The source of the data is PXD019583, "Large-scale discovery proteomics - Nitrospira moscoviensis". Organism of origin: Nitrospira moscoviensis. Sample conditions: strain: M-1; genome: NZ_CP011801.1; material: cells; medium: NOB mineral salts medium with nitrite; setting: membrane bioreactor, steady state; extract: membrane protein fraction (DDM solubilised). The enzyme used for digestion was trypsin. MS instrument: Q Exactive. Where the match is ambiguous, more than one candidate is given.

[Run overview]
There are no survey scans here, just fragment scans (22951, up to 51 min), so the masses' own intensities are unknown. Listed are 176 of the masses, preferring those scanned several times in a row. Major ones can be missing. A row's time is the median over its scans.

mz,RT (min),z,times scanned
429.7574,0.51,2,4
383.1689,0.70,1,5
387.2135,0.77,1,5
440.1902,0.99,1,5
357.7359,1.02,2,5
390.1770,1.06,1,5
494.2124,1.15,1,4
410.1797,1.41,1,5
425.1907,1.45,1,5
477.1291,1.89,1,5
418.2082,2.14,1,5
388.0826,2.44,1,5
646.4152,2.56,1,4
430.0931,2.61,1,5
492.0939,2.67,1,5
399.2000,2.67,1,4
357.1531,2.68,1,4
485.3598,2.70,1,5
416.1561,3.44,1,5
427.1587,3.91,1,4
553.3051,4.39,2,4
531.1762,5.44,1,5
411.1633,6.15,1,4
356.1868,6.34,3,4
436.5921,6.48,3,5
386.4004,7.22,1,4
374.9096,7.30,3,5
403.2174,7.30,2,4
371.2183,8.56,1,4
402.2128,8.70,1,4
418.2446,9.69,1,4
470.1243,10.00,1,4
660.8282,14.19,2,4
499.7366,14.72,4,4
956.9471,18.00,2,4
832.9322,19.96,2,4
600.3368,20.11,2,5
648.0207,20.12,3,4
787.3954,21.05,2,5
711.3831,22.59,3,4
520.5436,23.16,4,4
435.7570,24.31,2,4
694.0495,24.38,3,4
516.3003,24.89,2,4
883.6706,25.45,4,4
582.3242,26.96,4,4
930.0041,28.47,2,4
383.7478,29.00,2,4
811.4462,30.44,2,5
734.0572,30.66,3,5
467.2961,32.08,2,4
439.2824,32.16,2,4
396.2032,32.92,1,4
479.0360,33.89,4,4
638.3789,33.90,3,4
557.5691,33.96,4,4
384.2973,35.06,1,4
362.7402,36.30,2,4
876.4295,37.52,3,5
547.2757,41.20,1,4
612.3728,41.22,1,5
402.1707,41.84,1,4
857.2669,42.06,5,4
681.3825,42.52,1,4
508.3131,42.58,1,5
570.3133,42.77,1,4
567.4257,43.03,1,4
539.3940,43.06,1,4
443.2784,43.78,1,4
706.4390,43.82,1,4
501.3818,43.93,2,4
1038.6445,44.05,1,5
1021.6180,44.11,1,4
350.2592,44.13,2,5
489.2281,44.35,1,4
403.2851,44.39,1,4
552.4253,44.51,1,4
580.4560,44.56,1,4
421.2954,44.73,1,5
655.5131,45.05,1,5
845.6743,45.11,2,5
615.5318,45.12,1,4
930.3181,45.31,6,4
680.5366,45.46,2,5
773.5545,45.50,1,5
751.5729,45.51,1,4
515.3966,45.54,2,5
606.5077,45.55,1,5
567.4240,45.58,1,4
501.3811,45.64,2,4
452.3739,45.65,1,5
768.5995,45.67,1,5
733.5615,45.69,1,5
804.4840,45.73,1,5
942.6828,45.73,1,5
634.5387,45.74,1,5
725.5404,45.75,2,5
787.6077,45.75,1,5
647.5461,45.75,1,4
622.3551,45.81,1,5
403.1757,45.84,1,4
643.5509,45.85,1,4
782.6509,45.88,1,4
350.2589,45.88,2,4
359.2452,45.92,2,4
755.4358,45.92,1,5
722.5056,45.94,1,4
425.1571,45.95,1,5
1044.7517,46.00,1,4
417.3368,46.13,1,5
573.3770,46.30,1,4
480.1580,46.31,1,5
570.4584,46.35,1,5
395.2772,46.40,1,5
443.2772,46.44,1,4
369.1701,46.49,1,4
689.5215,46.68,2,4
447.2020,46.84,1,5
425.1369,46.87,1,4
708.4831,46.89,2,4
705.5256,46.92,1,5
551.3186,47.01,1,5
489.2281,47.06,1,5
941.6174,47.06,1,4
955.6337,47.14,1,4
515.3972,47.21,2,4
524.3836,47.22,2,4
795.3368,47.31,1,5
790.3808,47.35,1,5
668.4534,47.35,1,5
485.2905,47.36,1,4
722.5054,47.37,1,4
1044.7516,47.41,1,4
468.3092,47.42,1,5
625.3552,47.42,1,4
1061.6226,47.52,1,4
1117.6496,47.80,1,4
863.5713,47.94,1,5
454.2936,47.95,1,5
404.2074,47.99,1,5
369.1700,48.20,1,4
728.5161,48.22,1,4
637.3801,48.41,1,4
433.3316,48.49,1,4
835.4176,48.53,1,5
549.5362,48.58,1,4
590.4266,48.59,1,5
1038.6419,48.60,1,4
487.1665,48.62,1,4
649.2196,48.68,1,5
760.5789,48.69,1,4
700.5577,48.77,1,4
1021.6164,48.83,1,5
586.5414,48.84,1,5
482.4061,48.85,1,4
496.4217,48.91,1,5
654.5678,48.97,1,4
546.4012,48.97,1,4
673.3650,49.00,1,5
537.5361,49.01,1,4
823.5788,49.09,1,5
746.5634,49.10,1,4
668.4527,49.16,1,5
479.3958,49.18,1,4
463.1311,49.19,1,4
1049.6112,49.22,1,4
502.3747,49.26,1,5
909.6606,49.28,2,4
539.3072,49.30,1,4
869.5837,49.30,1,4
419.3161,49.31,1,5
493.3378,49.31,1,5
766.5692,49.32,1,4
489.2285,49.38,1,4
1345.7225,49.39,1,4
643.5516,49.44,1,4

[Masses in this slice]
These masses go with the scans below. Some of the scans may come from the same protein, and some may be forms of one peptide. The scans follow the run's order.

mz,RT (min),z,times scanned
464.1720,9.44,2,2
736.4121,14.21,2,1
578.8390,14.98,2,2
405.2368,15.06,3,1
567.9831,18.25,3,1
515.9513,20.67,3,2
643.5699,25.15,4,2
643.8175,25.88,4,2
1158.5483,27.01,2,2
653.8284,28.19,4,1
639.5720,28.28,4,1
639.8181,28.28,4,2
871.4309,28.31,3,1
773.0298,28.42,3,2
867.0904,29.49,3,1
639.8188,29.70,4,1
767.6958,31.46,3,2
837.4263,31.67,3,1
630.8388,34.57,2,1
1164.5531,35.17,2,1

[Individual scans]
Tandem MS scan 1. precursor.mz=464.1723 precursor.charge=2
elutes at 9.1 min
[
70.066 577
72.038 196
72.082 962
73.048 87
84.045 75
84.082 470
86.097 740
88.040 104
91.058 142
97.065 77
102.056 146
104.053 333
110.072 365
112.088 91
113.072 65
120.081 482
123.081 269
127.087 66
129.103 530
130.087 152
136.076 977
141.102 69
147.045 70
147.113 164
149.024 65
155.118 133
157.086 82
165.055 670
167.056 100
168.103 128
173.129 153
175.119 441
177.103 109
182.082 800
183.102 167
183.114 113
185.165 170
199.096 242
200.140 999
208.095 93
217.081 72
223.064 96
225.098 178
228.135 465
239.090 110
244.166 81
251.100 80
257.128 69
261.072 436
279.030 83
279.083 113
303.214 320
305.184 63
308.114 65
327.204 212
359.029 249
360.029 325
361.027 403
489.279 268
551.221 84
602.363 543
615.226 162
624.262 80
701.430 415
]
Sequence: SHGM(ox)EGMY
Probability: 35%
From: Chaperonin GroEL (groEL, A0A0K2G9S5), if the peptide is right
Peak identities: 84.045 = E-H2O immonium, 102.056 = E immonium, 104.053 = M immonium, 110.072 = H immonium, 136.076 = Y immonium, 182.082 = y1, 225.098 = b2, 308.114 = b6(2+), 551.221 = b6-CH4SO, 615.226 = b6

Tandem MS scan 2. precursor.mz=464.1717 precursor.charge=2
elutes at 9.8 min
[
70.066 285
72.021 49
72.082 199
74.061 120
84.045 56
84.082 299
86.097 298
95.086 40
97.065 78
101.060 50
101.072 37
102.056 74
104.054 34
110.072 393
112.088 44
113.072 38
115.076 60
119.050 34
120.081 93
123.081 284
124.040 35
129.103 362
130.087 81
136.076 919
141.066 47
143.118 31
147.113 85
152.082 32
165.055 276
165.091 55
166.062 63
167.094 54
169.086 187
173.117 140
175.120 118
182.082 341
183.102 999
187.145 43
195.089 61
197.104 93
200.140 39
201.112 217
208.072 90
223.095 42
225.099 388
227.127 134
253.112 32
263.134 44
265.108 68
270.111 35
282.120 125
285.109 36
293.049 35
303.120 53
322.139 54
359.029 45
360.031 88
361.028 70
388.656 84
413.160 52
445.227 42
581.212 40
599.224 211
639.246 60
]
Sequence: SHGMEGM(ox)Y
Probability: 99%
From: Chaperonin GroEL (groEL, A0A0K2G9S5)
Peak identities: 84.045 = E-H2O immonium, 102.056 = E immonium, 104.054 = M immonium, 110.072 = H immonium, 136.076 = Y immonium, 182.082 = y1, 197.104 = a2, 225.099 = b2, 282.120 = b3, 322.139 = y3-CH4SO, 413.160 = b4, 581.212 = b6-H2O, 599.224 = b6, 639.246 = y6-CH4SO

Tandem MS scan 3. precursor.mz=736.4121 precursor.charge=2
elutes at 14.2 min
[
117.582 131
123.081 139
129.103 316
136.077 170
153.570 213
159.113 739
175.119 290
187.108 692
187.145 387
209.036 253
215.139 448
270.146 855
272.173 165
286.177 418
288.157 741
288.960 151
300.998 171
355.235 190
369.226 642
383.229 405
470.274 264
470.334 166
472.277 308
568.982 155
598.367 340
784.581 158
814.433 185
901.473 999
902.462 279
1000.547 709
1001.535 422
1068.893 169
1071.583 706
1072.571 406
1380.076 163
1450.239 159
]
Sequence: SVTLAVSTDKTPPR
Probability: 99%
From: Ribosome maturation factor RimP (yhbC, A0A0K2GJ05)
Peak identities: 159.113 = a2, 175.119 = y1, 187.108 = b2, 187.145 = int TL-CO, 215.139 = int TL, 270.146 = b3-H2O, 272.173 = y2, 286.177 = int TLA, 288.157 = b3, 369.226 = y3, 383.229 = b4-H2O, 470.274 = y4, 472.277 = b5, 598.367 = y5, 901.473 = y8, 1000.547 = y9, 1071.583 = y10

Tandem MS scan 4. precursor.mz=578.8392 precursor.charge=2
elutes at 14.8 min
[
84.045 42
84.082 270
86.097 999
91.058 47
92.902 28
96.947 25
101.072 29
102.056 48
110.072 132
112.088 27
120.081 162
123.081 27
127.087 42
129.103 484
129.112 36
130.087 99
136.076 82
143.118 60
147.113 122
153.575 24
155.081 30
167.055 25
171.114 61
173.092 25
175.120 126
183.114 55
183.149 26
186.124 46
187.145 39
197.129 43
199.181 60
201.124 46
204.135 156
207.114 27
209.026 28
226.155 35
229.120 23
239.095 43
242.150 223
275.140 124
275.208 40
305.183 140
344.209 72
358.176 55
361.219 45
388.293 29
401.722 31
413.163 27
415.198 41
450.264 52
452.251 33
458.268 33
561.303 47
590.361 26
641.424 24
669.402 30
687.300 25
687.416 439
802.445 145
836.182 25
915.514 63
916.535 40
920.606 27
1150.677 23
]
Sequence: AGIIDPTKVSR
Probability: 99%
From: Chaperonin GroEL (groEL, A0A0K2G9S5)
Peak identities: 84.082 = K-NH3 immonium, 86.097 = L/I immonium, 101.072 = a2, 112.088 = R-NH3 immonium, 129.112 = R immonium, 143.118 = int GI-CO, 171.114 = int GI, 175.120 = y1, 201.124 = int ID-CO, 229.120 = int ID, 242.150 = b3, 344.209 = y6(2+), 361.219 = y3, 401.722 = y7(2+), 452.251 = b5-H2O, 458.268 = y8(2+), 590.361 = y5, 669.402 = y6-H2O, 687.416 = y6, 802.445 = y7, 915.514 = y8

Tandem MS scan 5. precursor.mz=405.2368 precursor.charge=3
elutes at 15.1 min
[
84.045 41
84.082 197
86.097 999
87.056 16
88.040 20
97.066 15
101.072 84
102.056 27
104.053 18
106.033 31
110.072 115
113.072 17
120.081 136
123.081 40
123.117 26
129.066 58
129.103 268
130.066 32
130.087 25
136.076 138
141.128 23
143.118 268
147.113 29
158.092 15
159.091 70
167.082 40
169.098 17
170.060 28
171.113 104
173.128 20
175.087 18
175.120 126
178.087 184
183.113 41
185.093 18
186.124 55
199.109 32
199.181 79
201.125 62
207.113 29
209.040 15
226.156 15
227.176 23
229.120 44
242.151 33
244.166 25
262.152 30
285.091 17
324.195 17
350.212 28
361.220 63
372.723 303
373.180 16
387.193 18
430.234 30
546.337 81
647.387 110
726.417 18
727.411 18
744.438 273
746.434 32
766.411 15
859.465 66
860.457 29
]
Against scan 4, this peptide measures about 57.02 Da heavier. Recurring here: scan 4's b3, y1 and y3. Shifted by that mass, divided by the ion's charge: that scan's y5 to 647.387, y6 to 744.438, y6(2+) to 372.723, y7 to 859.465, y7(2+) to 430.234.
Sequence: AGIIDPTK(cam)VSR
Probability: 90%
From: Chaperonin GroEL (groEL, A0A0K2G9S5)
Peak identities: 86.097 = L/I immonium, 88.040 = D immonium, 101.072 = a2, 129.066 = b2, 143.118 = int GI-CO, 158.092 = y1-NH3, 171.113 = int GI, 175.120 = y1, 199.109 = int PT, 199.181 = int II-CO, 201.125 = int ID-CO, 227.176 = int II, 229.120 = int ID, 242.151 = b3, 262.152 = y2, 324.195 = y5(2+), 361.220 = y3, 372.723 = y6(2+), 430.234 = y7(2+), 546.337 = y4, 647.387 = y5, 727.411 = y6-NH3, 744.438 = y6, 859.465 = y7

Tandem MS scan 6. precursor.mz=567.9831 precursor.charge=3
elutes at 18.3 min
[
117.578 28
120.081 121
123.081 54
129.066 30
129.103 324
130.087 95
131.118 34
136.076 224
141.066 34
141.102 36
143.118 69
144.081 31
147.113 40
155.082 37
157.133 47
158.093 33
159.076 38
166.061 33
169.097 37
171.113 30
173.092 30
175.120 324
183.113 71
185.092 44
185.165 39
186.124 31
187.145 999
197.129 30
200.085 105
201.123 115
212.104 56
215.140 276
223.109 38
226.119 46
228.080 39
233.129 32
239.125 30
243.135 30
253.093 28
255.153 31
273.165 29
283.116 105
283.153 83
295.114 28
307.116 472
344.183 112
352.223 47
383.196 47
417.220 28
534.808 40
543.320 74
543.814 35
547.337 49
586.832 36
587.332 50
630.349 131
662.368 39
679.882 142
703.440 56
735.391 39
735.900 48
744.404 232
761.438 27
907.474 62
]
Sequence: TLEVSSPGLDRPFKR
Probability: 99%
From: Ribosome maturation factor RimP (yhbC, A0A0K2GJ05)
Peak identities: 120.081 = F immonium, 143.118 = int GL-CO, 155.082 = int PG, 158.093 = y1-NH3, 171.113 = int GL, 175.120 = y1, 185.092 = int SP, 187.145 = a2, 197.129 = b2-H2O, 215.140 = b2, 243.135 = int LE, 344.183 = b3, 352.223 = y5(2+), 383.196 = int PGLD, 534.808 = y9-NH3(2+), 543.320 = y9(2+), 547.337 = y4, 586.832 = y10(2+), 587.332 = y10(2+) 13C, 630.349 = y11(2+), 679.882 = y12(2+), 703.440 = y5, 744.404 = y13(2+)

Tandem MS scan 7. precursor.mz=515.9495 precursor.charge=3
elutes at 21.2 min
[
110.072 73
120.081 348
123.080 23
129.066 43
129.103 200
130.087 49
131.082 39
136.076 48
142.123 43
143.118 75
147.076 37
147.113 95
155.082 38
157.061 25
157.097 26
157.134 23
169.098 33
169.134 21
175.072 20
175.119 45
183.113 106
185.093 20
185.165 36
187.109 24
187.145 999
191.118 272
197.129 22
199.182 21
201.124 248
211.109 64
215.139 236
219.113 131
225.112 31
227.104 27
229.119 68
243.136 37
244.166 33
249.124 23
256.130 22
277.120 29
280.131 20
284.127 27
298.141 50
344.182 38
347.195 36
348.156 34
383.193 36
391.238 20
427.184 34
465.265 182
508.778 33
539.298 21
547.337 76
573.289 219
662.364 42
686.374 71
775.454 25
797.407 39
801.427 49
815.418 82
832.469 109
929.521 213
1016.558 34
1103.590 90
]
Compared with scan 6, this peptide measures about 156.10 Da lighter. Shared peaks include scan 6's b2 and b3. Shifted by that mass, divided by the ion's charge: scan 6's y4 to 391.238 (y3 here), y5 to 547.337 (y4 here), y9(2+) to 465.265 (y8(2+) here), y10(2+) to 508.778 (y9(2+) here).
Sequence: TLEVSSPGLDRPFK
Probability: 99%
From: Ribosome maturation factor RimP (yhbC, A0A0K2GJ05)
Peak identities: 120.081 = F immonium, 129.103 = y1-H2O, 130.087 = y1-NH3, 147.076 = int SS-CO, 147.113 = y1, 155.082 = int PG, 157.061 = int SS-H2O, 157.097 = int SP-CO, 169.098 = int VS-H2O, 175.072 = int SS, 185.093 = int SP, 187.109 = int VS, 187.145 = a2, 197.129 = b2-H2O, 201.124 = int EV-CO, 211.109 = int EV-H2O, 215.139 = b2, 229.119 = int EV, 243.136 = int LE, 344.182 = b3, 383.193 = int PGLD, 391.238 = y3, 465.265 = y8(2+), 508.778 = y9(2+), 539.298 = int PGLDR, 547.337 = y4, 662.364 = y5, 775.454 = y6, 832.469 = y7, 929.521 = y8, 1016.558 = y9, 1103.590 = y10

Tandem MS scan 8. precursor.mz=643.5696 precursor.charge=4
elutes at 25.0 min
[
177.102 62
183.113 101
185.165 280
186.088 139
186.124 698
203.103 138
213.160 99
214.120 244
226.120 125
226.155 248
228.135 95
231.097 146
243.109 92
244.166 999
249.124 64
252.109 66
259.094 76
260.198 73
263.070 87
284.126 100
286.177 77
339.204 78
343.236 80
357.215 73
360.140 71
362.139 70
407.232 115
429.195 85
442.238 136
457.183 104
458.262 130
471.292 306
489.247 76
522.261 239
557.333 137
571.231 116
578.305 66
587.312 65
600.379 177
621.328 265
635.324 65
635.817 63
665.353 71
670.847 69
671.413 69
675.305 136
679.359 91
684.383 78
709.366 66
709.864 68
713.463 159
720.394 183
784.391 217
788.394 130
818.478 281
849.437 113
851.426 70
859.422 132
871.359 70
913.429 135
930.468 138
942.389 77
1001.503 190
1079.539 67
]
Sequence: VRADKNVNAGFNAATEEYVDM(ox)IK
Probability: 90%
From: Chaperonin GroEL (groEL, A0A0K2G9S5)
Peak identities: 260.198 = y2, 343.236 = y3-CH4SO, 407.232 = y3, 442.238 = b4, 458.262 = y4-CH4SO, 522.261 = y4, 557.333 = y5-CH4SO, 578.305 = b11-NH3(2+), 621.328 = y5, 635.324 = b12-NH3(2+), 670.847 = b13-NH3(2+), 679.359 = b13(2+), 684.383 = b6, 720.394 = y6-CH4SO, 784.391 = y6, 849.437 = y7-CH4SO, 913.429 = y7
Further peaks fit a co-eluting peptide: TAIAAALADAENR, charge 2, m/z 643.84; its peaks: 286.177 = b3, 357.215 = b4, 675.305 = y6, 788.394 = y7, 859.422 = y8, 930.468 = y9, 1001.503 = y10

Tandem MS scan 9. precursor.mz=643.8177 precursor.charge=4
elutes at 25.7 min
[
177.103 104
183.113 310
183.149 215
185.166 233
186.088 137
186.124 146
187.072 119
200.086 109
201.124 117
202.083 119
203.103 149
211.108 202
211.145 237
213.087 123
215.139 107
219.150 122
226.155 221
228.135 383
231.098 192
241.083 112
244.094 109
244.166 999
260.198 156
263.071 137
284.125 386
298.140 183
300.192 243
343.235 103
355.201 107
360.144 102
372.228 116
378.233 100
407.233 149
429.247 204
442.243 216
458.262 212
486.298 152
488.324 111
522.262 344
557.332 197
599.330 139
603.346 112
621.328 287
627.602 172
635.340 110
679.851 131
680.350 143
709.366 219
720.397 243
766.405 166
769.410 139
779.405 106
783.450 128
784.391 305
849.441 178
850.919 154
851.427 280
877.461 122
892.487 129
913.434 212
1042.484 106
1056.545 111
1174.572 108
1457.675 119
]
Sequence: VRADKNVNAGFN(deam)AATEEYVDM(ox)IK
Probability: 50%
Close rivals: VRADKNVN(deam)AGFNAATEEYVDM(ox)IK [35%]
From: Chaperonin GroEL (groEL, A0A0K2G9S5), if the peptide is right
Peak identities for the leading candidate: 260.198 = y2, 343.235 = y3-CH4SO, 407.233 = y3, 442.243 = b4, 458.262 = y4-CH4SO, 522.262 = y4, 557.332 = y5-CH4SO, 621.328 = y5, 679.851 = b13(2+), 680.350 = b13(2+) 13C, 720.397 = y6-CH4SO, 783.450 = b7, 784.391 = y6, 849.441 = y7-CH4SO, 913.434 = y7, 1042.484 = y8

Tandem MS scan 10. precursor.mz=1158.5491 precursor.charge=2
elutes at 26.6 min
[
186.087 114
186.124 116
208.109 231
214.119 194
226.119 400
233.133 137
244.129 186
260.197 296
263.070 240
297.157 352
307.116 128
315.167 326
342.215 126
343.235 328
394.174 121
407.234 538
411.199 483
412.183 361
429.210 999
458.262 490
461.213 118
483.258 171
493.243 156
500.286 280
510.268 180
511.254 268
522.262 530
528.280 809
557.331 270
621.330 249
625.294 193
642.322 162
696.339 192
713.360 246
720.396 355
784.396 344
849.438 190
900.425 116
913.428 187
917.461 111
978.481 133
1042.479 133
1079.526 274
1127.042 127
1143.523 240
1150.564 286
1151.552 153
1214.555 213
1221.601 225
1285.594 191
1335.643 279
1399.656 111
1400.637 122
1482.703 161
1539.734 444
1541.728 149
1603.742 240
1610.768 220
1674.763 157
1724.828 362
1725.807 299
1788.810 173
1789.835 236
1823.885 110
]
Compared with scan 8, this peptide measures about 255.17 Da lighter. Recurring here: that scan's y2, y3, y4, y5, y6 and y7. Shifted by that mass: that scan's b6 to 429.210 (b4 here).
Sequence: ADKNVNAGFNAATEEYVDM(ox)IK
Probability: 99%
From: Chaperonin GroEL (groEL, A0A0K2G9S5)
Peak identities: 186.087 = int NA, 186.124 = int NV-CO, 214.119 = int NV, 244.129 = int DK, 260.197 = y2, 263.070 = int DM(ox), 297.157 = b3-H2O, 315.167 = b3, 342.215 = int KNV, 343.235 = y3-CH4SO, 407.234 = y3, 411.199 = b4-H2O, 412.183 = b4-NH3, 429.210 = b4, 458.262 = y4-CH4SO, 500.286 = a5, 510.268 = b5-H2O, 511.254 = b5-NH3, 522.262 = y4, 528.280 = b5, 557.331 = y5-CH4SO, 621.330 = y5, 625.294 = b6-NH3, 642.322 = b6, 696.339 = b7-NH3, 713.360 = b7, 720.396 = y6-CH4SO, 784.396 = y6, 849.438 = y7-CH4SO, 900.425 = b9-NH3, 913.428 = y7, 917.461 = b9, 978.481 = y8-CH4SO, 1042.479 = y8, 1079.526 = y9-CH4SO, 1143.523 = y9, 1150.564 = y10-CH4SO, 1214.555 = y10, 1221.601 = y11-CH4SO, 1285.594 = y11, 1335.643 = y12-CH4SO, 1399.656 = y12, 1539.734 = y14-CH4SO, 1603.742 = y14, 1610.768 = y15-CH4SO, 1674.763 = y15, 1724.828 = y16-CH4SO, 1788.810 = y16, 1823.885 = y17-CH4SO

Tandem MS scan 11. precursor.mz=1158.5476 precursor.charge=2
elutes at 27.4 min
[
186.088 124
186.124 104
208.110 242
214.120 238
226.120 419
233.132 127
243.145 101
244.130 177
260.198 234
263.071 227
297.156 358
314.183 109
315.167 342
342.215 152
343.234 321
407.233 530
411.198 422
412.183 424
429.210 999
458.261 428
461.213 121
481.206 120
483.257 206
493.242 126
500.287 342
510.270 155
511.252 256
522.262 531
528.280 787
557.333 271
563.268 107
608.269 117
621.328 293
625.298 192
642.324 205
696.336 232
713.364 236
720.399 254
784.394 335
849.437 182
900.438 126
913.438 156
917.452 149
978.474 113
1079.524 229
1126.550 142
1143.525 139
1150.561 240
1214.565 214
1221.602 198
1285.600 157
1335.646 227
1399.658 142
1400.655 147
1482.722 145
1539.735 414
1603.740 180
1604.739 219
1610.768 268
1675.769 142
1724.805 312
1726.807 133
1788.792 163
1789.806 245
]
Same precursor as scan 10. Recurring here: that scan's y5, y6, y7, y9, y10, y11, y12 and y14.
Sequence: ADKNVNAGFNAATEEYVDM(ox)IK
Probability: 99%
From: Chaperonin GroEL (groEL, A0A0K2G9S5)
Peak identities: 186.088 = int NA, 186.124 = int NV-CO, 214.120 = int NV, 243.145 = int KN, 244.130 = int DK, 260.198 = y2, 263.071 = int DM(ox), 297.156 = b3-H2O, 315.167 = b3, 342.215 = int KNV, 343.234 = y3-CH4SO, 407.233 = y3, 411.198 = b4-H2O, 412.183 = b4-NH3, 429.210 = b4, 458.261 = y4-CH4SO, 500.287 = a5, 510.270 = b5-H2O, 511.252 = b5-NH3, 522.262 = y4, 528.280 = b5, 557.333 = y5-CH4SO, 621.328 = y5, 625.298 = b6-NH3, 642.324 = b6, 696.336 = b7-NH3, 713.364 = b7, 720.399 = y6-CH4SO, 784.394 = y6, 849.437 = y7-CH4SO, 913.438 = y7, 917.452 = b9, 1079.524 = y9-CH4SO, 1126.550 = precursor-CH4SO(2+), 1143.525 = y9, 1150.561 = y10-CH4SO, 1214.565 = y10, 1221.602 = y11-CH4SO, 1285.600 = y11, 1335.646 = y12-CH4SO, 1399.658 = y12, 1400.655 = y12 13C, 1482.722 = y13-CH4SO, 1539.735 = y14-CH4SO, 1603.740 = y14, 1604.739 = y14 13C, 1610.768 = y15-CH4SO

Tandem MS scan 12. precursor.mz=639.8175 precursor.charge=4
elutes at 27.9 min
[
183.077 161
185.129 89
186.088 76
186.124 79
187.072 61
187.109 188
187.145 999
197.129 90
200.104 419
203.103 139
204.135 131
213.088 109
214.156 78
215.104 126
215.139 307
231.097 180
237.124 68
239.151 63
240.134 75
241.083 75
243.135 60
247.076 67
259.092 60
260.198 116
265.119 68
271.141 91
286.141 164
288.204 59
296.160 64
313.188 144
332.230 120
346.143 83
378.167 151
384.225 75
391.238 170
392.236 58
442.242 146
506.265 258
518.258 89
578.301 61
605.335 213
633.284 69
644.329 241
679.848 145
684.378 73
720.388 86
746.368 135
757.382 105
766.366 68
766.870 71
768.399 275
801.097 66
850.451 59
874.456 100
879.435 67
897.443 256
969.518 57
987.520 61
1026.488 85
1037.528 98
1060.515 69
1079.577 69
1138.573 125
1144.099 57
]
Relative to scan 8, this peptide measures about 15.01 Da lighter. The peaks in common include that scan's b4, b6 and y2.
Sequence: VRADKNVN(deam)AGFNAATEEYVDMIK
Probability: 70%
Close rivals: VRADKNVNAGFN(deam)AATEEYVDMIK [20%]; VRADKN(deam)VNAGFNAATEEYVDMIK [5%]
From: Chaperonin GroEL (groEL, A0A0K2G9S5)
Peak identities for the leading candidate: 239.151 = b2-NH3, 260.198 = y2, 286.141 = int VN(deam)A, 346.143 = int VDM, 378.167 = int YVD, 391.238 = y3, 442.242 = b4, 506.265 = y4, 578.301 = b11-H2O(2+), 605.335 = y5, 644.329 = b12(2+), 679.848 = b13(2+), 684.378 = b6, 757.382 = b15-NH3(2+), 766.366 = b21(3+), 768.399 = y6, 879.435 = y7-H2O, 897.443 = y7, 969.518 = b9, 1026.488 = y8

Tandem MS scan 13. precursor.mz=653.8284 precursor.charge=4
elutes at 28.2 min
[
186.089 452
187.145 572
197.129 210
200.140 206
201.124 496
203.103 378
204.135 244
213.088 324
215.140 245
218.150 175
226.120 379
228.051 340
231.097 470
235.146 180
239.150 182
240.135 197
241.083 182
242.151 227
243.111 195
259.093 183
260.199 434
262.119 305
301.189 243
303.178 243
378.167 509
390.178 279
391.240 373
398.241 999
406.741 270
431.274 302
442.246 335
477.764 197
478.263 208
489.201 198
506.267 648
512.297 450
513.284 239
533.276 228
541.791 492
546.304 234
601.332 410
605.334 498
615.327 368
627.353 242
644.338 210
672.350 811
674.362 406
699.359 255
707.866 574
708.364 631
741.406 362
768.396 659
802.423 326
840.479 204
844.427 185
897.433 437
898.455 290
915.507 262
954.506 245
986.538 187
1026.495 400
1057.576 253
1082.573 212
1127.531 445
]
Sequence: VRADK(cam)NVNAGFNAATEEYVDMIK
Probability: 80%
From: Chaperonin GroEL (groEL, A0A0K2G9S5), if the peptide is right
Peak identities: 186.089 = int NA, 203.103 = int TE-CO, 213.088 = int TE-H2O, 231.097 = int TE, 239.150 = b2-NH3, 241.083 = int EE-H2O, 243.111 = int NAG, 259.093 = int EE, 260.199 = y2, 262.119 = int FN, 378.167 = int YVD, 390.178 = int NAGF, 391.240 = y3, 442.246 = b4, 477.764 = b8(2+), 478.263 = b8(2+) 13C, 506.267 = y4, 513.284 = b9(2+), 533.276 = b10-NH3(2+), 541.791 = b10(2+), 605.334 = y5, 615.327 = b11(2+), 627.353 = b5, 672.350 = b12(2+), 699.359 = b13-NH3(2+), 707.866 = b13(2+), 708.364 = b13(2+) 13C, 741.406 = b6, 768.396 = y6, 840.479 = b7, 897.433 = y7, 954.506 = b8, 1026.495 = y8, 1082.573 = b10, 1127.531 = y9

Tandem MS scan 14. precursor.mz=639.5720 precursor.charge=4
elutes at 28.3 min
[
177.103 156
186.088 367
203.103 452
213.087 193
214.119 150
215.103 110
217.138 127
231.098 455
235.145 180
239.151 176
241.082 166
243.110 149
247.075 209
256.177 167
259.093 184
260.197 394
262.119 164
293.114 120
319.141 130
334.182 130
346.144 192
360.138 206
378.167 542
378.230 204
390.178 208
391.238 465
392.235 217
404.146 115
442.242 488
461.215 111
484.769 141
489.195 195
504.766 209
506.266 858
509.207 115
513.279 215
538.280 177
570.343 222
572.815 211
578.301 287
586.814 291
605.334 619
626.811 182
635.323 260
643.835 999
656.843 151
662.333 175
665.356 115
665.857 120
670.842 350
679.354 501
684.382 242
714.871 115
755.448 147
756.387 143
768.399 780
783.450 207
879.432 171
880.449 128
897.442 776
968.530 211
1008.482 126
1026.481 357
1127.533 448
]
Against scan 8, the neutral mass is about 15.99 Da lighter. Shared peaks include that scan's b4, b6, b13(2+) and y2. Moved by the same mass: that scan's y3 to 391.238, y4 to 506.266, y5 to 605.334, y6 to 768.399, y7 to 897.442.
Sequence: VRADKNVNAGFNAATEEYVDMIK
Probability: 99%
From: Chaperonin GroEL (groEL, A0A0K2G9S5)
Peak identities: 186.088 = int NA, 203.103 = int TE-CO, 213.087 = int TE-H2O, 214.119 = int NV, 215.103 = int VD, 231.098 = int TE, 239.151 = b2-NH3, 241.082 = int EE-H2O, 243.110 = int NAG, 247.075 = int DM, 256.177 = b2, 259.093 = int EE, 260.197 = y2, 262.119 = int FN, 293.114 = int EY, 319.141 = int GFN, 334.182 = b6-NH3(2+), 346.144 = int VDM, 360.138 = int TEE, 378.167 = int YVD, 390.178 = int NAGF, 391.238 = y3, 442.242 = b4, 484.769 = b9(2+), 504.766 = b10-NH3(2+), 506.266 = y4, 509.207 = int YVDM, 513.279 = b10(2+), 570.343 = b5, 578.301 = b11-NH3(2+), 586.814 = b11(2+), 605.334 = y5, 643.835 = b12(2+), 670.842 = b13-NH3(2+), 679.354 = b13(2+), 684.382 = b6, 714.871 = b14(2+), 756.387 = b15-H2O(2+), 768.399 = y6, 783.450 = b7, 879.432 = y7-H2O, 897.442 = y7, 968.530 = b9, 1008.482 = y8-H2O, 1026.481 = y8, 1127.533 = y9

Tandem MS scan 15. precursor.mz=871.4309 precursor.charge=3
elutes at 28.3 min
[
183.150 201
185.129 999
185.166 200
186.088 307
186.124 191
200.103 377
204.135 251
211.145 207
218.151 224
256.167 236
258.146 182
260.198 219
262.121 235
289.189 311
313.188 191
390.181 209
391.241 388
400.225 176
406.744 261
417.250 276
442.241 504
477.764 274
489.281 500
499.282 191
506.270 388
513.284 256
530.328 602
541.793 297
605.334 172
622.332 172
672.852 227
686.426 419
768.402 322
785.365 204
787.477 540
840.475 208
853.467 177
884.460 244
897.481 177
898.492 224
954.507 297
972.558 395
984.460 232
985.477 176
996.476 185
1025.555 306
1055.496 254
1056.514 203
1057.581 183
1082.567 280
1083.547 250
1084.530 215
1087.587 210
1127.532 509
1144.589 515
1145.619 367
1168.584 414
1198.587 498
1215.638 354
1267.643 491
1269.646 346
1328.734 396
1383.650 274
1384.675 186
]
Against scan 14, this peptide measures about 57.01 Da heavier. Shared peaks include scan 14's b4, y2, y3, y4, y5, y6 and y9. Moved by the same mass, divided by the ion's charge: scan 14's b7 to 840.475, b9 to 1025.555, b9(2+) to 513.284, b10(2+) to 541.793.
Sequence: VRADK(cam)NVNAGFNAATEEYVDMIK
Probability: 65%
From: Chaperonin GroEL (groEL, A0A0K2G9S5), if the peptide is right
Peak identities: 260.198 = y2, 390.181 = int NAGF, 391.241 = y3, 442.241 = b4, 477.764 = b8(2+), 506.270 = y4, 513.284 = b9(2+), 541.793 = b10(2+), 605.334 = y5, 768.402 = y6, 785.365 = y14-H2O(2+), 840.475 = b7, 954.507 = b8, 984.460 = y18-H2O(2+), 1025.555 = b9, 1082.567 = b10, 1127.532 = y9, 1198.587 = y10, 1383.650 = y12

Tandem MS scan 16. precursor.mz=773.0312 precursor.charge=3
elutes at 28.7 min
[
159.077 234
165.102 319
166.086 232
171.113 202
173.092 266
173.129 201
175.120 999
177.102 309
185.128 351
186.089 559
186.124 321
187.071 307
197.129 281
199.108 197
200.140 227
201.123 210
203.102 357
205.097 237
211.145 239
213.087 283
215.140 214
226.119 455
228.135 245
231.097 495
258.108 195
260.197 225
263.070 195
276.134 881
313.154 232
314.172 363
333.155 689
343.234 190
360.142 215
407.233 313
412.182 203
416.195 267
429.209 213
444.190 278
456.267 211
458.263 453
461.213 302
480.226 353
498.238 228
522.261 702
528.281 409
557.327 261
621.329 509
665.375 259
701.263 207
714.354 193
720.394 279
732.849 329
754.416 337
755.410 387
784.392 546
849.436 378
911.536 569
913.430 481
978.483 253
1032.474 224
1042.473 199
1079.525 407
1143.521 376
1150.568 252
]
Sequence: ADKNVN(deam)AGFNAATEEYVDM(ox)IK
Probability: 50%
Close rivals: ADKNVNAGFN(deam)AATEEYVDM(ox)IK [45%]
From: Chaperonin GroEL (groEL, A0A0K2G9S5)
Peak identities for the leading candidate: 159.077 = a2, 187.071 = b2, 260.197 = y2, 276.134 = int AGF, 313.154 = b6-H2O(2+), 333.155 = int FNA, 343.234 = y3-CH4SO, 360.142 = int TEE, 407.233 = y3, 412.182 = b4-NH3, 429.209 = b4, 458.263 = y4-CH4SO, 522.261 = y4, 528.281 = b5, 557.327 = y5-CH4SO, 621.329 = y5, 714.354 = b7, 720.394 = y6-CH4SO, 784.392 = y6, 849.436 = y7-CH4SO, 913.430 = y7, 978.483 = y8-CH4SO, 1032.474 = b10, 1042.473 = y8, 1079.525 = y9-CH4SO, 1143.521 = y9, 1150.568 = y10-CH4SO

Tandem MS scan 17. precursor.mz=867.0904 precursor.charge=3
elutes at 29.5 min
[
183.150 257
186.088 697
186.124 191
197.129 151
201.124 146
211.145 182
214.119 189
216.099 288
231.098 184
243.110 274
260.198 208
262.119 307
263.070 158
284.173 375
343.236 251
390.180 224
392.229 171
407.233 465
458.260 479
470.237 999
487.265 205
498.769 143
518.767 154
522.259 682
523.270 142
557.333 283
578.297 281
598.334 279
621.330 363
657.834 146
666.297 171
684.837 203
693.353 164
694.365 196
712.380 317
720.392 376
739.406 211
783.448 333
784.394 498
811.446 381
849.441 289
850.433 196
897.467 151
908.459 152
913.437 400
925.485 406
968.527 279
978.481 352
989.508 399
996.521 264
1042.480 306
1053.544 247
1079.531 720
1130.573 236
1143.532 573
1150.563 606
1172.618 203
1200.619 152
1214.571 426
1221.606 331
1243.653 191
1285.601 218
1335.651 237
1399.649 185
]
Compared with scan 8, this peptide measures about 28.00 Da heavier. The peaks in common include scan 8's y2, y3, y4, y5, y6 and y7. Shifted by that mass, divided by the ion's charge: that scan's b4 to 470.237, b6 to 712.380, b13(2+) to 693.353.
Sequence: (fo)-VRADKNVNAGFNAATEEYVDM(ox)IK
Probability: 85%
From: Chaperonin GroEL (groEL, A0A0K2G9S5)
Peak identities: 186.088 = int NA, 186.124 = int NV-CO, 214.119 = int NV, 231.098 = int TE, 243.110 = int NAG, 260.198 = y2, 262.119 = int FN, 263.070 = int DM(ox), 284.173 = b2, 343.236 = y3-CH4SO, 390.180 = int NAGF, 407.233 = y3, 458.260 = y4-CH4SO, 470.237 = b4, 498.769 = b9(2+), 518.767 = b10-NH3(2+), 522.259 = y4, 557.333 = y5-CH4SO, 598.334 = b5, 621.330 = y5, 657.834 = b12(2+), 684.837 = b13-NH3(2+), 693.353 = b13(2+), 694.365 = b6-H2O, 712.380 = b6, 720.392 = y6-CH4SO, 783.448 = a7, 784.394 = y6, 811.446 = b7, 849.441 = y7-CH4SO, 908.459 = b8-NH3, 913.437 = y7, 925.485 = b8, 968.527 = a9, 978.481 = y8-CH4SO, 996.521 = b9, 1042.480 = y8, 1053.544 = b10, 1079.531 = y9-CH4SO, 1143.532 = y9, 1150.563 = y10-CH4SO, 1172.618 = a11, 1200.619 = b11, 1214.571 = y10, 1221.606 = y11-CH4SO, 1285.601 = y11, 1335.651 = y12-CH4SO, 1399.649 = y12

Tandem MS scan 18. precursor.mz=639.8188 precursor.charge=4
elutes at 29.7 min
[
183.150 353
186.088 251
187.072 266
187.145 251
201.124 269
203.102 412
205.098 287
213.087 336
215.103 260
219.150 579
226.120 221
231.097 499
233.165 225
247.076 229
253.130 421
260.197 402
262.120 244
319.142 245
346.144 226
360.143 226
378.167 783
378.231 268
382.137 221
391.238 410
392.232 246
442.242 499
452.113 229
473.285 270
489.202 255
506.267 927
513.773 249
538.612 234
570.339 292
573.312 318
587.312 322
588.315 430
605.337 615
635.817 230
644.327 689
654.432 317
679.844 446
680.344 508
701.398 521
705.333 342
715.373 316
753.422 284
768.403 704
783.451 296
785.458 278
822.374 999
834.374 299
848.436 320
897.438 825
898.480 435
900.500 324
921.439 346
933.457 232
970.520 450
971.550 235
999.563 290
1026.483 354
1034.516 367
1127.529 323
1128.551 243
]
Relative to scan 14, this peptide measures about 0.99 Da heavier. The peaks in common include scan 14's y2, y3, y4, y5, y6, y7, y8 and y9. Moved by the same mass, divided by the ion's charge: scan 14's b10(2+) to 513.773, b11(2+) to 587.312, b12(2+) to 644.327, b13(2+) to 679.844, b14(2+) to 715.373.
Sequence: VRADKNVN(deam)AGFNAATEEYVDMIK
Probability: 95%
From: Chaperonin GroEL (groEL, A0A0K2G9S5)
Peak identities: 260.197 = y2, 319.142 = int GFN, 346.144 = int VDM, 360.143 = int TEE, 378.167 = int YVD, 391.238 = y3, 392.232 = b7(2+), 442.242 = b4, 506.267 = y4, 513.773 = b10(2+), 570.339 = b5, 587.312 = b11(2+), 588.315 = y5-NH3, 605.337 = y5, 635.817 = b12-NH3(2+), 644.327 = b12(2+), 679.844 = b13(2+), 680.344 = b13(2+) 13C, 715.373 = b14(2+), 768.403 = y6, 783.451 = b7, 897.438 = y7, 898.480 = b8, 1026.483 = y8, 1127.529 = y9

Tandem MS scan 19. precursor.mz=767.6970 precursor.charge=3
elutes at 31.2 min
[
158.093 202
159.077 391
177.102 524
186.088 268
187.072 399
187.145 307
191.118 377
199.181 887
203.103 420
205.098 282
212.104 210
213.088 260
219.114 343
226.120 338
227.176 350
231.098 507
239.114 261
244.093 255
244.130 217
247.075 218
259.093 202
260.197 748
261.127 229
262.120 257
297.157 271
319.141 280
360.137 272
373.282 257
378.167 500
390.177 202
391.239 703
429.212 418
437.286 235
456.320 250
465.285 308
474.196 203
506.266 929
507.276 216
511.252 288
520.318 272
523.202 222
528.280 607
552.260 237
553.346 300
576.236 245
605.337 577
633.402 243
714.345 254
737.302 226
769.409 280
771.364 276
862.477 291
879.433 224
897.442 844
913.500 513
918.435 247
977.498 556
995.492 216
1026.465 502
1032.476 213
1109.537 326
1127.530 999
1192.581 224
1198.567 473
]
Against scan 18, the neutral mass is about 255.18 Da lighter. The peaks in common include scan 18's y2, y3, y4, y5, y7 and y9. Moved by the same mass, divided by the ion's charge: scan 18's b7 to 528.280 (b5 here), b13(2+) to 552.260 (b11(2+) here).
Sequence: ADKNVN(deam)AGFNAATEEYVDMIK
Probability: 95%
From: Chaperonin GroEL (groEL, A0A0K2G9S5)
Peak identities: 158.093 = int NA-CO, 159.077 = a2, 177.102 = int GF-CO, 186.088 = int NA, 187.072 = b2, 203.103 = int TE-CO, 205.098 = int GF, 213.088 = int TE-H2O, 231.098 = int TE, 244.093 = int N(deam)AG, 244.130 = int DK, 247.075 = int DM, 259.093 = int EE, 260.197 = y2, 262.120 = int FN, 297.157 = b3-H2O, 319.141 = int GFN, 378.167 = int YVD, 390.177 = int AGFN, 391.239 = y3, 429.212 = b4, 506.266 = y4, 511.252 = b5-NH3, 523.202 = int TEEY, 528.280 = b5, 552.260 = b11(2+), 605.337 = y5, 714.345 = b7, 771.364 = b8, 879.433 = y7-H2O, 897.442 = y7, 918.435 = b9, 1032.476 = b10, 1127.530 = y9, 1198.567 = y10

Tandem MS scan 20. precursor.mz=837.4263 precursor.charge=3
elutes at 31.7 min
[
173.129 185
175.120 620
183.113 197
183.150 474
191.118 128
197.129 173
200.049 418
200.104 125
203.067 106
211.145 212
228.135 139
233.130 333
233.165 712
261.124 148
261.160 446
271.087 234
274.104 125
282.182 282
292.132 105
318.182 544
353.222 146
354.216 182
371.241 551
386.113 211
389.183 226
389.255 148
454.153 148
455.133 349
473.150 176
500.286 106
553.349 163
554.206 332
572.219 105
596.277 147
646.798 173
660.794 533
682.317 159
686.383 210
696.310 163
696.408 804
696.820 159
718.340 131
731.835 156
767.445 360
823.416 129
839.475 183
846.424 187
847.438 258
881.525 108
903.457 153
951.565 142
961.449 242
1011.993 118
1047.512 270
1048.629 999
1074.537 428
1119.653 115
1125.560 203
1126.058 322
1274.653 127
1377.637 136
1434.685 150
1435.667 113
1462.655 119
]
Sequence: none found

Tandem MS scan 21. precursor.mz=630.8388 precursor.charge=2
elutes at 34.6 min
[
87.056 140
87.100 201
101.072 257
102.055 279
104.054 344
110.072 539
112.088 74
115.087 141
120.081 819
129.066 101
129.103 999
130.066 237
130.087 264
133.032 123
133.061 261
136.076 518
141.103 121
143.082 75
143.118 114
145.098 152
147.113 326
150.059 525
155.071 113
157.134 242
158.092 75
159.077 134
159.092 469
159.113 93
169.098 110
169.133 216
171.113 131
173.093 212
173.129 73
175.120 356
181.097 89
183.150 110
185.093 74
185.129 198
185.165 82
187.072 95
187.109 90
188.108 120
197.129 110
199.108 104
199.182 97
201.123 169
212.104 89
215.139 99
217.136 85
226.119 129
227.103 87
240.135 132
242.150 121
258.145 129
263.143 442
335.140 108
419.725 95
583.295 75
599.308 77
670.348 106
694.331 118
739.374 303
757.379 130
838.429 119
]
Sequence: TALQNAASVAALM
Probability: 99%
From: Chaperonin GroEL (groEL, A0A0K2G9S5)
Peak identities: 87.056 = N immonium, 101.072 = Q immonium, 104.054 = M immonium, 145.098 = a2, 150.059 = y1, 173.093 = b2, 263.143 = y2, 599.308 = b6, 670.348 = b7, 739.374 = b8-H2O, 757.379 = b8, 838.429 = b9-H2O

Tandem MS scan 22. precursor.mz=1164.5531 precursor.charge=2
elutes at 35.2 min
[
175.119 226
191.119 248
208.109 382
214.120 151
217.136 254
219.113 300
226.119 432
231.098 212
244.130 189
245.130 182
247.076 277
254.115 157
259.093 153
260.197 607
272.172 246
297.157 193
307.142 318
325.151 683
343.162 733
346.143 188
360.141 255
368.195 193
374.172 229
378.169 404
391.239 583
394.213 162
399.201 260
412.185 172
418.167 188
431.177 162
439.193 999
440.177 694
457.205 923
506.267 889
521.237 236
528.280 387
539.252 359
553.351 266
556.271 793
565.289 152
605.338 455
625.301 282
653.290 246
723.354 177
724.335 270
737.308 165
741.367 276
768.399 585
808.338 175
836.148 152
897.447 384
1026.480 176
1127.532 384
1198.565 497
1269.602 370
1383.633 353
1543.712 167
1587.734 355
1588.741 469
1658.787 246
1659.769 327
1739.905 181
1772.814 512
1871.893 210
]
Against scan 19, this peptide measures about 27.02 Da heavier. The peaks in common include that scan's y2, y3, y4, y5, y7, y9 and y10. Shifted by that mass: scan 19's b7 to 741.367.
Sequence: ADK(fo)NVNAGFNAATEEYVDMIK
Probability: 70%
Close rivals: (fo)-ADKNVNAGFNAATEEYVDMIK [20%]
From: Chaperonin GroEL (groEL, A0A0K2G9S5)
Peak identities for the leading candidate: 214.120 = int NV, 226.119 = int AAT-H2O, 231.098 = int TE, 244.130 = int AAT, 247.076 = int DM, 259.093 = int EE, 260.197 = y2, 325.151 = b3-H2O, 343.162 = b3, 346.143 = int VDM, 360.141 = int TEE, 378.169 = int YVD, 391.239 = y3, 399.201 = int NVNA, 431.177 = int ATEE, 439.193 = b4-H2O, 440.177 = b4-NH3, 457.205 = b4, 506.267 = y4, 521.237 = b10-H2O(2+), 528.280 = a5, 539.252 = b5-NH3, 556.271 = b5, 605.338 = y5, 653.290 = b6-NH3, 723.354 = b7-H2O, 724.335 = b7-NH3, 741.367 = b7, 768.399 = y6, 897.447 = y7, 1026.480 = y8, 1127.532 = y9, 1198.565 = y10, 1269.602 = y11, 1383.633 = y12, 1587.734 = y14, 1588.741 = y14 13C, 1658.787 = y15, 1772.814 = y16, 1871.893 = y17

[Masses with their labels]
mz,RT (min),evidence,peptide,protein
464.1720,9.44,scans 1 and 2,SHGMEGM(ox)Y,groEL
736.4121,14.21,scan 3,SVTLAVSTDKTPPR,yhbC
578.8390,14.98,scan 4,AGIIDPTKVSR,groEL
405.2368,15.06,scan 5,AGIIDPTK(cam)VSR,groEL
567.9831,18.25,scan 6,TLEVSSPGLDRPFKR,yhbC
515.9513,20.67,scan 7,TLEVSSPGLDRPFK,yhbC
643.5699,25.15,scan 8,VRADKNVNAGFNAATEEYVDM(ox)IK,groEL
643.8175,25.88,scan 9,VRADKNVNAGFN(deam)AATEEYVDM(ox)IK (only a guess),"groEL, if the peptide is right"
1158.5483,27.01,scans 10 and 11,ADKNVNAGFNAATEEYVDM(ox)IK,groEL
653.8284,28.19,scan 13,VRADK(cam)NVNAGFNAATEEYVDMIK (uncertain),"groEL, if the peptide is right"
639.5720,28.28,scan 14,VRADKNVNAGFNAATEEYVDMIK,groEL
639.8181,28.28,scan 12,VRADKNVN(deam)AGFNAATEEYVDMIK (site uncertain),groEL
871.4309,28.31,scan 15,VRADK(cam)NVNAGFNAATEEYVDMIK (uncertain),"groEL, if the peptide is right"
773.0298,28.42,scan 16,ADKNVN(deam)AGFNAATEEYVDM(ox)IK (site uncertain),groEL
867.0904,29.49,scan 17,(fo)-VRADKNVNAGFNAATEEYVDM(ox)IK,groEL
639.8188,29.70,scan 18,VRADKNVN(deam)AGFNAATEEYVDMIK,groEL
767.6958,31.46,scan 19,ADKNVN(deam)AGFNAATEEYVDMIK,groEL
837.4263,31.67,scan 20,unknown,-
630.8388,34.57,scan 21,TALQNAASVAALM,groEL
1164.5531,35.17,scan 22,ADK(fo)NVNAGFNAATEEYVDMIK (site uncertain),groEL

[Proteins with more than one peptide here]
- Scans 2, 4, 5, 8, 10, 11, 12, 14, 16, 17, 18, 19, 21 and 22: 5 peptides of Chaperonin GroEL (groEL, A0A0K2G9S5). These scans cover residues 467-513 and 538-545 of its 545 residues. Scans 1, 9, 13 and 15 may belong here too.
- Scans 3, 6 and 7: 3 peptides of Ribosome maturation factor RimP (yhbC, A0A0K2GJ05). These scans cover residues 81-95 and 132-145 of its 163 residues.